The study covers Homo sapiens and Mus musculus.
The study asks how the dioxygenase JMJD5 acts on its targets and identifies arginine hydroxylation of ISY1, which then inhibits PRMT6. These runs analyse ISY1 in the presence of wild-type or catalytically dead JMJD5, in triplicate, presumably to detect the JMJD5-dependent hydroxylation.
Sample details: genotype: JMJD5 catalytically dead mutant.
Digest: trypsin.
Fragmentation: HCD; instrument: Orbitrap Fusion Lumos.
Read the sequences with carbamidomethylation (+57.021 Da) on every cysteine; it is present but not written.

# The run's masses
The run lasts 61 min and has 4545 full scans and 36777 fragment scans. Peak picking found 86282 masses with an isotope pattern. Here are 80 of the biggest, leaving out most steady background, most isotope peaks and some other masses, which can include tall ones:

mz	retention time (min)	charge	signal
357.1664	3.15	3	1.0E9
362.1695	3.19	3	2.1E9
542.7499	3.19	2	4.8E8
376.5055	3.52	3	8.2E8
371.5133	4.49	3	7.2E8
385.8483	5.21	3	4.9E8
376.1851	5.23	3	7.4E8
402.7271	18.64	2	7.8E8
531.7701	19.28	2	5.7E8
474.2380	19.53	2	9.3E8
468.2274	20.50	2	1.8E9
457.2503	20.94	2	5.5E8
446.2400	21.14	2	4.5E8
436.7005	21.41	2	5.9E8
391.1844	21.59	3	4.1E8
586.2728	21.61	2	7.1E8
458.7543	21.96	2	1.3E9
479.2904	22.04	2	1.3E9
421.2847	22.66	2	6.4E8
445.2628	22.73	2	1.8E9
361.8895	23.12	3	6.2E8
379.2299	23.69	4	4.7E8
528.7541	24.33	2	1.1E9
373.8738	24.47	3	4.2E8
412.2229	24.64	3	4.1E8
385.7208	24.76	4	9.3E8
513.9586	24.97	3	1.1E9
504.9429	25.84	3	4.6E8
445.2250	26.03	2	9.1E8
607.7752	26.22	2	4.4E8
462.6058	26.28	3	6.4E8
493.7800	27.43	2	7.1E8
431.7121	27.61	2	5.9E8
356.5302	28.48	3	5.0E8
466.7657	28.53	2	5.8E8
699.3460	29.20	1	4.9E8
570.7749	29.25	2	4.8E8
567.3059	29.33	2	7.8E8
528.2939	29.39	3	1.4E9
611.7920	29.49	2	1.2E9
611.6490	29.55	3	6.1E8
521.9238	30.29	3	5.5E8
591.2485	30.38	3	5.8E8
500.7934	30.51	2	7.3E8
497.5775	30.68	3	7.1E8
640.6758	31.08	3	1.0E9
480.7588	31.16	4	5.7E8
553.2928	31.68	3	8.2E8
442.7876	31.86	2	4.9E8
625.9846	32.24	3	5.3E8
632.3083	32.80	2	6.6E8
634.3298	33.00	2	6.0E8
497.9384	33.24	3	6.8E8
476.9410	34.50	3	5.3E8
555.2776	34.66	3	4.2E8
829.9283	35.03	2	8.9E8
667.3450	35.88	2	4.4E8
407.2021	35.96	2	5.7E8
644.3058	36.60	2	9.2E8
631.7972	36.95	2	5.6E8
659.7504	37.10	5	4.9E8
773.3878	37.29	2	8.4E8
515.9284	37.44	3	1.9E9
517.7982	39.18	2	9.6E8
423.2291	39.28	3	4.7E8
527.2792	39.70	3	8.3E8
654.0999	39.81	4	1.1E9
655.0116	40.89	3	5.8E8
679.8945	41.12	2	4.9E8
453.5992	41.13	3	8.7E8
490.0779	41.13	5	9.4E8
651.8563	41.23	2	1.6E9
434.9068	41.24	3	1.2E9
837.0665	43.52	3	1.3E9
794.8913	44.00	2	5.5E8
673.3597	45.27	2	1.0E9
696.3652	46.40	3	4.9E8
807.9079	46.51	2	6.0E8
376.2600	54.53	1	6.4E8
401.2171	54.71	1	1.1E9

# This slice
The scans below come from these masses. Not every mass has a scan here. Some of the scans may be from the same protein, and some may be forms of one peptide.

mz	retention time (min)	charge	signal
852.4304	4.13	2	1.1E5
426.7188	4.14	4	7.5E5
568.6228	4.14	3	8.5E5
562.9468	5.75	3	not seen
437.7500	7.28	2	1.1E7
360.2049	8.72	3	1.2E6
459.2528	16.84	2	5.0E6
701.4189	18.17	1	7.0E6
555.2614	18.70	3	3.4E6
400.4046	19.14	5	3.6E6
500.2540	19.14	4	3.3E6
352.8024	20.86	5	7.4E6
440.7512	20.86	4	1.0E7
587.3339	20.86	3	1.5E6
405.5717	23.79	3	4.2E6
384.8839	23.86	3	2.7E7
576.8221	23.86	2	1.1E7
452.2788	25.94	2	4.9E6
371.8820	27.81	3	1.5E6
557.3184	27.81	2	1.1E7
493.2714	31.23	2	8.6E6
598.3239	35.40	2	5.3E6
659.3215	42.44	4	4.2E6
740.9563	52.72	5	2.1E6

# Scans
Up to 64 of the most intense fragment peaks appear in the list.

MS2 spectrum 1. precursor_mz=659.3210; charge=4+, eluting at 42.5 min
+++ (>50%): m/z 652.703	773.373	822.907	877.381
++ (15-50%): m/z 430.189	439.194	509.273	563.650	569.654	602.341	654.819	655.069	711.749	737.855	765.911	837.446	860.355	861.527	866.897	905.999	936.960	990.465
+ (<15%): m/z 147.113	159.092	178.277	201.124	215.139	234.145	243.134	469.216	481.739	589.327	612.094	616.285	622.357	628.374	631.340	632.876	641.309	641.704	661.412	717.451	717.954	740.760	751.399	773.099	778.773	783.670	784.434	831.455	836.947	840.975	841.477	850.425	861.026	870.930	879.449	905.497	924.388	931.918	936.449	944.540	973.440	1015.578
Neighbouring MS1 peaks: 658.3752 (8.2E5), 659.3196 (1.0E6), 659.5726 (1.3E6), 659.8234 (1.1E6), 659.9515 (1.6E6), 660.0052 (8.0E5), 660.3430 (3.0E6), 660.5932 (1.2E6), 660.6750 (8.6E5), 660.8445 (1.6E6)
Peptide call: QSRNFEDIVAERYGSMEIFQSK (fairly high)
Source protein: CWF19-like protein 2 (CWF19L2, Q2TBE0)
Assigned peaks: 147.113 = y(1) | 234.145 = y(2) | 509.273 = y(4) | 622.357 = y(5) | 751.399 = y(6) | 737.855 = y(12)^2+ | 773.373 = y(13)^2+ | 822.907 = y(14)^2+ | 879.449 = y(15)^2+ | 936.960 = y(16)^2+ | 877.381 = b(7) | 439.194 = b(7)^2+ | 990.465 = b(8) | 870.930 = y(15)-NH3^2+ | 469.216 = b(4)-NH3 | 616.285 = b(5)-NH3 | 860.355 = b(7)-NH3 | 430.189 = b(7)-H2O^2+ | 973.440 = b(8)-NH3 | 654.819 = prec-H2O^4+ | 655.069 = prec-NH3^4+ | 215.139 = EI-CO internal | 243.134 = EI internal

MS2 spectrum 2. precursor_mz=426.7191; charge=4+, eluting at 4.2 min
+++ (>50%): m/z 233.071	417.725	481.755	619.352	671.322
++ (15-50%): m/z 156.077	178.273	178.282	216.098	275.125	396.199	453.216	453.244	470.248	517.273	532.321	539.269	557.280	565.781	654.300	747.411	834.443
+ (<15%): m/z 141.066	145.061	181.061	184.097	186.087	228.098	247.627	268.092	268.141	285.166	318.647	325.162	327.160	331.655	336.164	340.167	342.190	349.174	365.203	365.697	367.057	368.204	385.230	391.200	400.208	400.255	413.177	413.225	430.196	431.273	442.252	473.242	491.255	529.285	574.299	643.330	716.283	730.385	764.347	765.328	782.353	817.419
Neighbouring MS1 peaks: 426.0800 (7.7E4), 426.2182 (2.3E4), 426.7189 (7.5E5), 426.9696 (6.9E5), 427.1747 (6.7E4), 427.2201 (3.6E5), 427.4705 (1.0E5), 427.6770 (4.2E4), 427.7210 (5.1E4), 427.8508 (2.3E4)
Peptide call: QRGAGSNAGASQSTQRK (high)
Source protein: Zinc finger protein ZXDC (ZXDC, Q2QGD7)
Assigned peaks: 431.273 = y(3) | 532.321 = y(4) | 619.352 = y(5) | 747.411 = y(6) | 834.443 = y(7) | 417.725 = y(7)^2+ | 453.244 = y(8)^2+ | 481.755 = y(9)^2+ | 517.273 = y(10)^2+ | 574.299 = y(11)^2+ | 285.166 = b(2) | 342.190 = b(3) | 413.225 = b(4) | 470.248 = b(5) | 557.280 = b(6) | 671.322 = b(7) | 336.164 = b(7)^2+ | 730.385 = y(6)-NH3 | 365.203 = y(6)-H2O^2+ | 365.697 = y(6)-NH3^2+ | 817.419 = y(7)-NH3 | 473.242 = y(9)-NH3^2+ | 565.781 = y(11)-NH3^2+ | 268.141 = b(2)-NH3 | 325.162 = b(3)-NH3 | 396.199 = b(4)-NH3 | 453.216 = b(5)-NH3 | 539.269 = b(6)-H2O | 654.300 = b(7)-NH3 | 327.160 = b(7)-H2O^2+ | 782.353 = b(9)-NH3 | 385.230 = a(4) | 442.252 = a(5) | 529.285 = a(6) | 643.330 = a(7) | 145.061 = GS internal | 186.087 = NA internal | 216.098 = SQ internal

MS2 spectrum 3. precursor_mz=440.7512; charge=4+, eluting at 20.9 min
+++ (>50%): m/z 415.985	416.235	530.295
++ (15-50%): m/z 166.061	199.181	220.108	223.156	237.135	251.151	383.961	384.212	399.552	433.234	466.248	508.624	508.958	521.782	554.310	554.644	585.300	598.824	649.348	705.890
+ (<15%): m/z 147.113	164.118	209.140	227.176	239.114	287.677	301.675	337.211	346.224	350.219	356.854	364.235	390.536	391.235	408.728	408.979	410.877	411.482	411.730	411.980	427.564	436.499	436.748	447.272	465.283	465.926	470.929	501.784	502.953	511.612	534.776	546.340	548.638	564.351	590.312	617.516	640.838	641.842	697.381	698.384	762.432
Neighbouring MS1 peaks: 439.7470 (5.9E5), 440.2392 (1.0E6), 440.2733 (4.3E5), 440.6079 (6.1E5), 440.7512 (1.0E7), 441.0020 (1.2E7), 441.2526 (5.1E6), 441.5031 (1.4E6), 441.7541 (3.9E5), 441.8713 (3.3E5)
Peptide call: VHLLTHGGGQGRRPFK (high)
Source protein: Zinc finger protein ZXDC (ZXDC, Q2QGD7)
Assigned peaks: 147.113 = y(1) | 391.235 = y(3) | 501.784 = y(9)^2+ | 530.295 = y(10)^2+ | 598.824 = y(11)^2+ | 399.552 = y(11)^3+ | 649.348 = y(12)^2+ | 433.234 = y(12)^3+ | 705.890 = y(13)^2+ | 470.929 = y(13)^3+ | 762.432 = y(14)^2+ | 508.624 = y(14)^3+ | 554.310 = y(15)^3+ | 415.985 = y(15)^4+ | 237.135 = b(2) | 350.219 = b(3) | 564.351 = b(5) | 521.782 = y(10)-NH3^2+ | 590.312 = y(11)-NH3^2+ | 640.838 = y(12)-NH3^2+ | 697.381 = y(13)-NH3^2+ | 546.340 = b(5)-H2O | 209.140 = a(2) | 436.499 = prec-NH3^4+ | 199.181 = LL-CO internal | 223.156 = HL-CO internal | 227.176 = LL internal | 239.114 = TH internal | 251.151 = HL internal | 364.235 = HLL internal | 465.283 = HLLT internal | 416.235 = y(15)^4+ 13C | 436.748 = prec-NH3^4+ 13C | 508.958 = y(14)^3+ 13C | 554.644 = y(15)^3+ 13C

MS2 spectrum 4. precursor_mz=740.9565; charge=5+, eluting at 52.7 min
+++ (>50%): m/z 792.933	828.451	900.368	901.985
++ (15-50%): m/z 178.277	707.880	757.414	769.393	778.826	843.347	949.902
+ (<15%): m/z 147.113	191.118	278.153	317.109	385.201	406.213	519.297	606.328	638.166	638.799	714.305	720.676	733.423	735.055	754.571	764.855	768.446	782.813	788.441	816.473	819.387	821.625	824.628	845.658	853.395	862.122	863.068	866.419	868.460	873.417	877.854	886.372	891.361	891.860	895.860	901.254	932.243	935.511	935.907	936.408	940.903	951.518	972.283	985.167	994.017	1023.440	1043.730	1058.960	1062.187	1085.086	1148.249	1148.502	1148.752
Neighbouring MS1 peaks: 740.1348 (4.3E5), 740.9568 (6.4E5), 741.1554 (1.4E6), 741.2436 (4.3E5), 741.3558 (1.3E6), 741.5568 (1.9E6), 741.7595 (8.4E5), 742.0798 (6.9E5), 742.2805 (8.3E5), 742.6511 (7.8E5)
Peptide call: SNDISIHHFTCDEENVFAAVGRGLYVYSLQMK (high)
Source protein: WD repeat-containing protein 41 (WDR41, Q9HAD4)
Assigned peaks: 147.113 = y(1) | 278.153 = y(2) | 406.213 = y(3) | 519.297 = y(4) | 606.328 = y(5) | 769.393 = y(6) | 385.201 = y(6)^2+ | 868.460 = y(7) | 707.880 = y(12)^2+ | 757.414 = y(13)^2+ | 792.933 = y(14)^2+ | 828.451 = y(15)^2+ | 901.985 = y(16)^2+ | 951.518 = y(17)^2+ | 1062.187 = y(27)^3+ | 317.109 = b(3) | 714.305 = b(12)^2+ | 778.826 = b(13)^2+ | 843.347 = b(14)^2+ | 900.368 = b(15)^2+ | 949.902 = b(16)^2+ | 1023.440 = b(17)^2+ | 1058.960 = b(18)^2+ | 891.361 = b(15)-H2O^2+ | 891.860 = b(15)-NH3^2+ | 940.903 = b(16)-H2O^2+

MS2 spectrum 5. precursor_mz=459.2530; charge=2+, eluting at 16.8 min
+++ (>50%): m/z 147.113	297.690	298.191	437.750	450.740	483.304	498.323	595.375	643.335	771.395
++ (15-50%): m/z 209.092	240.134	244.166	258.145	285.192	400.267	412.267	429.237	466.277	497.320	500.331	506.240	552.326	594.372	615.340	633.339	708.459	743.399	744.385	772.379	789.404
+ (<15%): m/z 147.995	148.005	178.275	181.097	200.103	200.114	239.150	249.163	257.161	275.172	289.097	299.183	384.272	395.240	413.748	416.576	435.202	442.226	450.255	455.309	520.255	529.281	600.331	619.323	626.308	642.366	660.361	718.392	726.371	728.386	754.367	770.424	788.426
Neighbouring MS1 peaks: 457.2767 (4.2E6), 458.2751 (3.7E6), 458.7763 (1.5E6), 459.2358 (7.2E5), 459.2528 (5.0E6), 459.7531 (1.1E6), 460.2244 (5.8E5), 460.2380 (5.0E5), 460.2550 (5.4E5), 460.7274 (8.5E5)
Peptide call: (carb)-RVIACQK (fairly high)
Source protein: WD repeat-containing protein 41 (WDR41, Q9HAD4)
Assigned peaks: 147.113 = y(1) | 275.172 = y(2) | 435.202 = y(3) | 506.240 = y(4) | 619.323 = y(5) | 718.392 = y(6) | 200.114 = b(1) | 299.183 = b(2) | 412.267 = b(3) | 483.304 = b(4) | 643.335 = b(5) | 771.395 = b(6) | 257.161 = y(2)-H2O | 258.145 = y(2)-NH3 | 395.240 = b(3)-NH3 | 466.277 = b(4)-NH3 | 626.308 = b(5)-NH3 | 754.367 = b(6)-NH3 | 384.272 = a(3) | 455.309 = a(4) | 615.340 = a(5) | 743.399 = a(6) | 450.740 = prec-NH3^2+

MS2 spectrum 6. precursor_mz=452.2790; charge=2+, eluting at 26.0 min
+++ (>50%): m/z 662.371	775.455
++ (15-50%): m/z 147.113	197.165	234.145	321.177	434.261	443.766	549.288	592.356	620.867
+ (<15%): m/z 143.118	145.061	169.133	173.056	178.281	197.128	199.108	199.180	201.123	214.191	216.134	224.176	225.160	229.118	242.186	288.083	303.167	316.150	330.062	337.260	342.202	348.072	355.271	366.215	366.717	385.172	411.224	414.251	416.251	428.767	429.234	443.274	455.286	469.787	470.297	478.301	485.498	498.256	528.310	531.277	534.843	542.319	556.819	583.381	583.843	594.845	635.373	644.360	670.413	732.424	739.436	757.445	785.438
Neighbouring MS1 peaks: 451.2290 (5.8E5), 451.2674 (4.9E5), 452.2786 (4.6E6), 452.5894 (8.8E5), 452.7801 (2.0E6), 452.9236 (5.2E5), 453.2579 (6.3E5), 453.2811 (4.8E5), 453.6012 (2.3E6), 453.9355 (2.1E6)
Peptide call: KLIDLSSK (high)
Source protein: CWF19-like protein 2 (CWF19L2, Q2TBE0)
Assigned peaks: 147.113 = y(1) | 234.145 = y(2) | 321.177 = y(3) | 434.261 = y(4) | 549.288 = y(5) | 662.371 = y(6) | 775.455 = y(7) | 242.186 = b(2) | 355.271 = b(3) | 470.297 = b(4) | 583.381 = b(5) | 670.413 = b(6) | 757.445 = b(7) | 216.134 = y(2)-H2O | 303.167 = y(3)-H2O | 416.251 = y(4)-H2O | 531.277 = y(5)-H2O | 644.360 = y(6)-H2O | 224.176 = b(2)-H2O | 225.160 = b(2)-NH3 | 337.260 = b(3)-H2O | 739.436 = b(7)-H2O | 214.191 = a(2) | 443.274 = prec-H2O^2+ | 443.766 = prec-NH3^2+ | 201.123 = LS internal | 229.118 = ID internal | 316.150 = DLS internal | 342.202 = LID internal | 429.234 = IDLS internal | 455.286 = LIDL internal

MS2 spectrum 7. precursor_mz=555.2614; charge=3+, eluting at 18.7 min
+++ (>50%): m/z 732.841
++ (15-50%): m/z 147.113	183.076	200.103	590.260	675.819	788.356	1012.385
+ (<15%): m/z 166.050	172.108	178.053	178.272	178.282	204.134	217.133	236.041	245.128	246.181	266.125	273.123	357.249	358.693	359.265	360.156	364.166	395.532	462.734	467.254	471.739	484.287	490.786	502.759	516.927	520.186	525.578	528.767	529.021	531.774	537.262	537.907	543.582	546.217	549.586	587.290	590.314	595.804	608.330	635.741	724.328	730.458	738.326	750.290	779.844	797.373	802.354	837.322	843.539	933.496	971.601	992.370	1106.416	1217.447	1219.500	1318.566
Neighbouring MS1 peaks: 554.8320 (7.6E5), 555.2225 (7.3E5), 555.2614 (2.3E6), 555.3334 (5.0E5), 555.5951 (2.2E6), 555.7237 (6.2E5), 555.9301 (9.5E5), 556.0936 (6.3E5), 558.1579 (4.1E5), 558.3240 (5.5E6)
Peptide call: AQNCQESRESDLVK (high)
Source protein: CWF19-like protein 2 (CWF19L2, Q2TBE0)
Assigned peaks: 147.113 = y(1) | 246.181 = y(2) | 359.265 = y(3) | 933.496 = y(8) | 467.254 = y(8)^2+ | 531.774 = y(9)^2+ | 595.804 = y(10)^2+ | 675.819 = y(11)^2+ | 732.841 = y(12)^2+ | 200.103 = b(2) | 587.290 = y(10)-NH3^2+ | 724.328 = y(12)-NH3^2+ | 788.356 = y(13)-NH3^2+ | 183.076 = b(2)-NH3 | 172.108 = a(2) | 549.586 = prec-NH3^3+

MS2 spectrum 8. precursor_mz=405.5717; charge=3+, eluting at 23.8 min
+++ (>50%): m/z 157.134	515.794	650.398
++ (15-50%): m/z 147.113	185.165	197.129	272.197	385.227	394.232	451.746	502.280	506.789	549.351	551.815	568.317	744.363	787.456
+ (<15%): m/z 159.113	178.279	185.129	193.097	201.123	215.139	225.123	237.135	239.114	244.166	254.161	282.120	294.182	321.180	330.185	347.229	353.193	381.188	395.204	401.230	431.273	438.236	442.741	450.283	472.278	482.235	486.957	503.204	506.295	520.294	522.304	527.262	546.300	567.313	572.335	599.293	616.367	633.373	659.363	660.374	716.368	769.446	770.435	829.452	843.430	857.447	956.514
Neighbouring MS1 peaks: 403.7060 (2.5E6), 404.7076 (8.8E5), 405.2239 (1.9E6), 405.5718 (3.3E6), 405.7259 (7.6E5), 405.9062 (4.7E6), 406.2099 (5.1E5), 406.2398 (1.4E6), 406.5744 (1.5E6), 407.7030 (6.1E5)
Peptide call: AISGVHTVRFK (high)
Source protein: Eukaryotic translation initiation factor 2 subunit 3 (EIF2S3, P41091) (or a close relative)
Assigned peaks: 147.113 = y(1) | 294.182 = y(2) | 450.283 = y(3) | 549.351 = y(4) | 650.398 = y(5) | 787.456 = y(6) | 394.232 = y(6)^2+ | 472.278 = y(8)^2+ | 515.794 = y(9)^2+ | 572.335 = y(10)^2+ | 185.129 = b(2) | 633.373 = y(5)-NH3 | 769.446 = y(6)-H2O | 770.435 = y(6)-NH3 | 385.227 = y(6)-H2O^2+ | 506.789 = y(9)-H2O^2+ | 157.134 = a(2) | 244.166 = a(3) | 201.123 = IS internal | 237.135 = VH internal | 239.114 = HT internal | 381.188 = SGVH internal | 395.204 = GVHT internal

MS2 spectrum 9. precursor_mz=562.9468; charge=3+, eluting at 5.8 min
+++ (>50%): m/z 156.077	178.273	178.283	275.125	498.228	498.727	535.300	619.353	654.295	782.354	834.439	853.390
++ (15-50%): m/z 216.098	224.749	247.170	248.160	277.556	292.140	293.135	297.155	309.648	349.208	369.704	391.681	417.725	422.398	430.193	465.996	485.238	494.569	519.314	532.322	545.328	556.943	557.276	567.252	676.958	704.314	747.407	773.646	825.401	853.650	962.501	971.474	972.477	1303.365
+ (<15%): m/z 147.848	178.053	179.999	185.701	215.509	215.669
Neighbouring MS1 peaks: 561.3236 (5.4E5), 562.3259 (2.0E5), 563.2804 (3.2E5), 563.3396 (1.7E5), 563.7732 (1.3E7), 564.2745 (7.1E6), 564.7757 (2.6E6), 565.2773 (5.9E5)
Compared with scan 2, the neutral mass is about 17.03 Da lighter. Shared peaks include that scan's y(4), y(5), y(6), y(7) and y(7)^2+. Moved by the same mass: scan 2's b(7) to 654.295.
Peptide call: (pyro)-QRGAGSNAGASQSTQRK (fairly high)
Source protein: Zinc finger protein ZXDC (ZXDC, Q2QGD7)
Assigned peaks: 532.322 = y(4) | 619.353 = y(5) | 747.407 = y(6) | 834.439 = y(7) | 417.725 = y(7)^2+ | 962.501 = y(9) | 654.295 = b(7) | 782.354 = b(9) | 391.681 = b(9)^2+ | 853.390 = b(10) | 825.401 = a(10) | 556.943 = prec-H2O^3+ | 557.276 = prec-NH3^3+ | 216.098 = AGS internal

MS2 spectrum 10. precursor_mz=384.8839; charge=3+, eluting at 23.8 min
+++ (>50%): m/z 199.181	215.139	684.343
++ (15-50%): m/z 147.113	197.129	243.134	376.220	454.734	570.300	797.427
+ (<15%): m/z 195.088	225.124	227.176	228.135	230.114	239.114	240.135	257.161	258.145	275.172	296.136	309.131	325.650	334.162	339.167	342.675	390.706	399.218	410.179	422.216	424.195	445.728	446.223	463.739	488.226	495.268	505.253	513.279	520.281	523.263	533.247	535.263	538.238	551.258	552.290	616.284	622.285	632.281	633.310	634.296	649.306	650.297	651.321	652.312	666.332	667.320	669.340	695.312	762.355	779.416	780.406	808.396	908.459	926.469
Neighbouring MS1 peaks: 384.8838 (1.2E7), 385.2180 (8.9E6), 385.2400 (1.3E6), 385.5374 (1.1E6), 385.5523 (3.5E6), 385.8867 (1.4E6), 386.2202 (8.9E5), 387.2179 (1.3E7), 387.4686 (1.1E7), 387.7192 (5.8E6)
Peptide call: LLELNGHTQK (high)
Source protein: WD repeat-containing protein 41 (WDR41, Q9HAD4)
Assigned peaks: 147.113 = y(1) | 275.172 = y(2) | 376.220 = y(3) | 513.279 = y(4) | 570.300 = y(5) | 684.343 = y(6) | 342.675 = y(6)^2+ | 797.427 = y(7) | 399.218 = y(7)^2+ | 926.469 = y(8) | 463.739 = y(8)^2+ | 520.281 = y(9)^2+ | 227.176 = b(2) | 257.161 = y(2)-H2O | 258.145 = y(2)-NH3 | 495.268 = y(4)-H2O | 552.290 = y(5)-H2O | 666.332 = y(6)-H2O | 667.320 = y(6)-NH3 | 334.162 = y(6)-NH3^2+ | 779.416 = y(7)-H2O | 780.406 = y(7)-NH3 | 390.706 = y(7)-NH3^2+ | 908.459 = y(8)-H2O | 454.734 = y(8)-H2O^2+ | 199.181 = a(2) | 195.088 = GH internal | 215.139 = LE-CO internal | 225.124 = LE-H2O internal | 228.135 = LN internal | 230.114 = TQ internal | 239.114 = HT internal | 243.134 = LE internal | 296.136 = GHT internal | 309.131 = NGH internal | 410.179 = NGHT internal | 422.216 = LNGH internal | 424.195 = GHTQ internal

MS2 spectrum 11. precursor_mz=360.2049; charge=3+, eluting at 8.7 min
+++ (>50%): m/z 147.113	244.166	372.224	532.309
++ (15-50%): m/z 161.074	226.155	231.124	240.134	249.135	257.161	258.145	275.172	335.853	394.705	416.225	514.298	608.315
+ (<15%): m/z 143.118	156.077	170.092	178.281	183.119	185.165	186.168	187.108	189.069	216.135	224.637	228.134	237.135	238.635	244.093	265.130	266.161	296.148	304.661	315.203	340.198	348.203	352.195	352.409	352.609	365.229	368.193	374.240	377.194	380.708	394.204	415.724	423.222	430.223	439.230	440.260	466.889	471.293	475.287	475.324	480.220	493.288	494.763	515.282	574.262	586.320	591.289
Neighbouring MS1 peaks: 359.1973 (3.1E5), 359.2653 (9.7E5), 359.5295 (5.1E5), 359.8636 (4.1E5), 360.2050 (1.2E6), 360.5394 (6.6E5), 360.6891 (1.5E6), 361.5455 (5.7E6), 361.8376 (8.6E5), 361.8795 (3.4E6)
Peptide call: KHVQDVGAPK (high)
Source protein: Zinc finger protein ZXDC (ZXDC, Q2QGD7)
Assigned peaks: 147.113 = y(1) | 244.166 = y(2) | 315.203 = y(3) | 372.224 = y(4) | 471.293 = y(5) | 586.320 = y(6) | 266.161 = b(2) | 365.229 = b(3) | 183.119 = b(3)^2+ | 493.288 = b(4) | 608.315 = b(5) | 304.661 = b(5)^2+ | 226.155 = y(2)-H2O | 249.135 = b(2)-NH3 | 348.203 = b(3)-NH3 | 238.635 = b(4)-NH3^2+ | 591.289 = b(5)-NH3 | 296.148 = b(5)-NH3^2+ | 228.134 = VGA internal | 480.220 = HVQD internal

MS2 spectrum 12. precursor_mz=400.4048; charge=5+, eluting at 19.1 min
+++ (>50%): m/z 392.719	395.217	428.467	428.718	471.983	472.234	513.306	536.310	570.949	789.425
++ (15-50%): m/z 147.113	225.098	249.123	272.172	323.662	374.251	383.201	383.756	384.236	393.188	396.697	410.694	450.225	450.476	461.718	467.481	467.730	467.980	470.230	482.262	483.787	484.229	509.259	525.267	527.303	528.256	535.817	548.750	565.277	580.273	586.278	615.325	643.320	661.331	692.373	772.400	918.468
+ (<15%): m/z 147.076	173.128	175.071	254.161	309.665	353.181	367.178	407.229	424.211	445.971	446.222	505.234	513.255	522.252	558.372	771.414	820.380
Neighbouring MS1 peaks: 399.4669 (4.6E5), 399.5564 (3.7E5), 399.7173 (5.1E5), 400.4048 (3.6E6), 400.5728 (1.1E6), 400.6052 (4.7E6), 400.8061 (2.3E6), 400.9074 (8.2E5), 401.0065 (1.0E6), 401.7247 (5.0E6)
Peptide call: LSSHQRSHFEPERPYK (fairly high)
Source protein: Zinc finger protein ZXDC (ZXDC, Q2QGD7)
Assigned peaks: 147.113 = y(1) | 407.229 = y(3) | 692.373 = y(5) | 789.425 = y(6) | 395.217 = y(6)^2+ | 918.468 = y(7) | 525.267 = y(12)^3+ | 570.949 = y(13)^3+ | 147.076 = y(2)-NH3^2+ | 771.414 = y(6)-H2O | 772.400 = y(6)-NH3 | 173.128 = a(2) | 383.201 = PER internal | 509.259 = SHQR internal | 643.320 = PERPY internal

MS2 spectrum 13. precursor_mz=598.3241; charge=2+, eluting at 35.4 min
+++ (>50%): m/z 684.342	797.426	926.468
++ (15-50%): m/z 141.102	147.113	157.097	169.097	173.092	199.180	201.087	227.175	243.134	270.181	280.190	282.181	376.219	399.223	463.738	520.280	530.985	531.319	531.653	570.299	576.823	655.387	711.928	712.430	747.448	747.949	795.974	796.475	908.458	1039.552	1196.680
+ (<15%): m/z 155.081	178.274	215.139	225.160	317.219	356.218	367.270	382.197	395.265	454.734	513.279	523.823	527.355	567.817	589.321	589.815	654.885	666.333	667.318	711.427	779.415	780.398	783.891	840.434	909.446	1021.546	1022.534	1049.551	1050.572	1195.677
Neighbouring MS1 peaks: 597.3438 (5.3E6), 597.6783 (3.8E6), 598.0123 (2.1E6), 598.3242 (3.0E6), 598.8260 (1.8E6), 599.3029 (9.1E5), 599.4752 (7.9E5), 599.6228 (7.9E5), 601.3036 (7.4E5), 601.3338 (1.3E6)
Against scan 10, this peptide measures about 43.00 Da heavier. The peaks in common include that scan's y(3), y(4), y(5), y(6), y(7), y(8), y(8)^2+ and y(9)^2+. Shifted by that mass: that scan's b(2) to 270.181.
Peptide call: (carb)-LLELNGHTQK (fairly high)
Source protein: WD repeat-containing protein 41 (WDR41, Q9HAD4)
Assigned peaks: 147.113 = y(1) | 376.219 = y(3) | 513.279 = y(4) | 570.299 = y(5) | 684.342 = y(6) | 797.426 = y(7) | 926.468 = y(8) | 463.738 = y(8)^2+ | 1039.552 = y(9) | 520.280 = y(9)^2+ | 157.097 = b(1) | 270.181 = b(2) | 399.223 = b(3) | 667.318 = y(6)-NH3 | 779.415 = y(7)-H2O | 780.398 = y(7)-NH3 | 908.458 = y(8)-H2O | 909.446 = y(8)-NH3 | 454.734 = y(8)-H2O^2+ | 1021.546 = y(9)-H2O | 1022.534 = y(9)-NH3 | 589.321 = prec-H2O^2+ | 589.815 = prec-NH3^2+ | 215.139 = LE-CO internal | 243.134 = LE internal | 356.218 = LEL internal

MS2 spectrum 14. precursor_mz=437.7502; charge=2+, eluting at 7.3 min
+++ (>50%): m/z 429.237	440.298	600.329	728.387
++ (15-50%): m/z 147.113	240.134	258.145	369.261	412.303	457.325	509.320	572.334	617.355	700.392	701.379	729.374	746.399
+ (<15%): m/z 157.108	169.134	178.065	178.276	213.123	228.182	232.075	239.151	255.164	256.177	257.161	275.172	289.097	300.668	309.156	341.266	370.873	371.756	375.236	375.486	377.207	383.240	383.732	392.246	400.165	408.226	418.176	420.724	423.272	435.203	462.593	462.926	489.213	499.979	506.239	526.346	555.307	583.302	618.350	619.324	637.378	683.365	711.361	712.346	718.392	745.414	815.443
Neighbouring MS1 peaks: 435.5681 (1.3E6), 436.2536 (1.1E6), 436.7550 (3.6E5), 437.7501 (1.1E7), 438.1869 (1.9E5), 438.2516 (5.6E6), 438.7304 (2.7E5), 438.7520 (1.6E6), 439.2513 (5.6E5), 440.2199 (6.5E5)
Against scan 5, the neutral mass is about 43.01 Da lighter. Recurring here: scan 5's y(1), y(2), y(3), y(4), y(5) and y(6). Shifted by that mass: scan 5's b(2) to 256.177, b(3) to 369.261, b(4) to 440.298, b(5) to 600.329, b(6) to 728.387.
Peptide call: RVIACQK (high)
Source protein: WD repeat-containing protein 41 (WDR41, Q9HAD4)
Assigned peaks: 147.113 = y(1) | 275.172 = y(2) | 435.203 = y(3) | 506.239 = y(4) | 619.324 = y(5) | 718.392 = y(6) | 256.177 = b(2) | 369.261 = b(3) | 440.298 = b(4) | 600.329 = b(5) | 300.668 = b(5)^2+ | 728.387 = b(6) | 257.161 = y(2)-H2O | 258.145 = y(2)-NH3 | 418.176 = y(3)-NH3 | 489.213 = y(4)-NH3 | 239.151 = b(2)-NH3 | 423.272 = b(4)-NH3 | 583.302 = b(5)-NH3 | 711.361 = b(6)-NH3 | 228.182 = a(2) | 341.266 = a(3) | 412.303 = a(4) | 572.334 = a(5) | 700.392 = a(6) | 429.237 = prec-NH3^2+ | 232.075 = AC internal | 289.097 = CQ internal

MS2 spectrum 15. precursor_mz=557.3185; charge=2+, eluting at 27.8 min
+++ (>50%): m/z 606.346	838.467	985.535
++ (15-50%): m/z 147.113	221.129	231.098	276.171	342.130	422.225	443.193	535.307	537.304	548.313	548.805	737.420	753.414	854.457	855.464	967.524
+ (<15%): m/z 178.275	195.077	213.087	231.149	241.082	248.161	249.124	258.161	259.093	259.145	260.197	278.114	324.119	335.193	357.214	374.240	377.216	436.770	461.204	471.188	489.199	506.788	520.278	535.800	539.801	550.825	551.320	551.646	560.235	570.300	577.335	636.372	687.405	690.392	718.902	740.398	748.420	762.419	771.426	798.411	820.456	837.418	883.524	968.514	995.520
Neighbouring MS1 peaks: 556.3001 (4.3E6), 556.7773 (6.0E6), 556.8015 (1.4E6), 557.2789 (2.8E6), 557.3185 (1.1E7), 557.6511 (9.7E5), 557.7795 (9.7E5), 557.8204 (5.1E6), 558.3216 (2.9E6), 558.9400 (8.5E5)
Peptide call: KFTTVYNLK (high)
Source protein: Zinc finger protein ZXDC (ZXDC, Q2QGD7)
Assigned peaks: 147.113 = y(1) | 260.197 = y(2) | 374.240 = y(3) | 537.304 = y(4) | 636.372 = y(5) | 737.420 = y(6) | 838.467 = y(7) | 985.535 = y(8) | 276.171 = b(2) | 377.216 = b(3) | 577.335 = b(5) | 740.398 = b(6) | 967.524 = b(8) | 357.214 = y(3)-NH3 | 520.278 = y(4)-NH3 | 820.456 = y(7)-H2O | 968.514 = y(8)-NH3 | 258.161 = b(2)-H2O | 259.145 = b(2)-NH3 | 837.418 = b(7)-NH3 | 548.313 = prec-H2O^2+ | 548.805 = prec-NH3^2+ | 221.129 = FT-CO internal | 249.124 = FT internal | 278.114 = YN internal
Looks chimeric with: EETFALSSTK/2 at m/z 556.78, with 248.161 = y(2) | 259.093 = b(2) | 335.193 = y(3) | 422.225 = y(4) | 535.307 = y(5) | 606.346 = y(6) | 753.414 = y(7) | 854.457 = y(8)

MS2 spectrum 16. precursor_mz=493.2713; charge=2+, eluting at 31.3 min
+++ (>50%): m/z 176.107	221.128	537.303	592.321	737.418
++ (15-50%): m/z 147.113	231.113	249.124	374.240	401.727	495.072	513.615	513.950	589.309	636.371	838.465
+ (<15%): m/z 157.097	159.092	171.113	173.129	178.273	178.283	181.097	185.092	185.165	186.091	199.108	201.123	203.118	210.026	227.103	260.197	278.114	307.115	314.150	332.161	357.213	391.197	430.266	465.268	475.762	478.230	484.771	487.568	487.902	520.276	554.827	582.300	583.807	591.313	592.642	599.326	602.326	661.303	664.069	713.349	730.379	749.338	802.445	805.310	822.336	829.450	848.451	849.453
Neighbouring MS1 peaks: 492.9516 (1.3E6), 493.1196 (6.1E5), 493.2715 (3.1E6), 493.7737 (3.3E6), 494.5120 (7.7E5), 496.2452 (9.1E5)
Compared with scan 15, this peptide measures about 128.09 Da lighter. Shared peaks include that scan's y(1), y(2), y(3), y(4), y(5), y(6) and y(7). Moved by the same mass: scan 15's b(3) to 249.124 (b(2) here).
Peptide call: FTTVYNLK (high)
Source protein: Zinc finger protein ZXDC (ZXDC, Q2QGD7) (or a close relative)
Assigned peaks: 147.113 = y(1) | 260.197 = y(2) | 374.240 = y(3) | 537.303 = y(4) | 636.371 = y(5) | 737.418 = y(6) | 838.465 = y(7) | 249.124 = b(2) | 357.213 = y(3)-NH3 | 520.276 = y(4)-NH3 | 231.113 = b(2)-H2O | 332.161 = b(3)-H2O | 221.128 = a(2) | 173.129 = TV-CO internal | 201.123 = TV internal | 278.114 = YN internal | 391.197 = YNL internal | 478.230 = TVYN internal

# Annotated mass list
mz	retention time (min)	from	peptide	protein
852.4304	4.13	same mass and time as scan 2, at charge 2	QRGAGSNAGASQSTQRK	ZXDC
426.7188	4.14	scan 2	QRGAGSNAGASQSTQRK	ZXDC
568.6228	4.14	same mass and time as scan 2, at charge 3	QRGAGSNAGASQSTQRK	ZXDC
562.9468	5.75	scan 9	(pyro)-QRGAGSNAGASQSTQRK	ZXDC
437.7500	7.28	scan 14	RVIACQK	WDR41
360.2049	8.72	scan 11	KHVQDVGAPK	ZXDC
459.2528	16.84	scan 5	(carb)-RVIACQK	WDR41
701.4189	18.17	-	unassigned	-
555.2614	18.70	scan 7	AQNCQESRESDLVK	CWF19L2
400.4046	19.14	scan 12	LSSHQRSHFEPERPYK	ZXDC
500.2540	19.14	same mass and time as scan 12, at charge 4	LSSHQRSHFEPERPYK	ZXDC
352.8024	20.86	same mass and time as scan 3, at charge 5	VHLLTHGGGQGRRPFK	ZXDC
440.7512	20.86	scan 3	VHLLTHGGGQGRRPFK	ZXDC
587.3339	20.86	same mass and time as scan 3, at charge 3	VHLLTHGGGQGRRPFK	ZXDC
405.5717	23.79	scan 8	AISGVHTVRFK	EIF2S3 (or a close relative)
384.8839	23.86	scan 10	LLELNGHTQK	WDR41
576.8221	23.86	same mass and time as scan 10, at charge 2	LLELNGHTQK	WDR41
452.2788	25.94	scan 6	KLIDLSSK	CWF19L2
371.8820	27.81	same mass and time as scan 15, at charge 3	KFTTVYNLK	ZXDC
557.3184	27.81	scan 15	KFTTVYNLK	ZXDC
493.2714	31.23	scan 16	FTTVYNLK	ZXDC (or a close relative)
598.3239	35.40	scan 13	(carb)-LLELNGHTQK	WDR41
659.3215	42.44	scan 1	QSRNFEDIVAERYGSMEIFQSK	CWF19L2
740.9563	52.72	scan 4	SNDISIHHFTCDEENVFAAVGRGLYVYSLQMK	WDR41

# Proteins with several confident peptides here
- Scans 1, 6 and 7: 3 peptides of CWF19-like protein 2 (CWF19L2, Q2TBE0). These scans cover residues 247-268, 296-309 and 801-808 of its 894 residues.
- Scans 2, 3, 9, 11, 12, 15 and 16: 6 peptides of Zinc finger protein ZXDC (ZXDC, Q2QGD7). These scans cover residues 194-209, 248-256, 283-298, 441-450 and 730-746 of its 858 residues. 1 of the peptides could also come from a close relative.
- Scans 4, 5, 10, 13 and 14: 3 peptides of WD repeat-containing protein 41 (WDR41, Q9HAD4). These scans cover residues 77-86 and 281-319 of its 459 residues.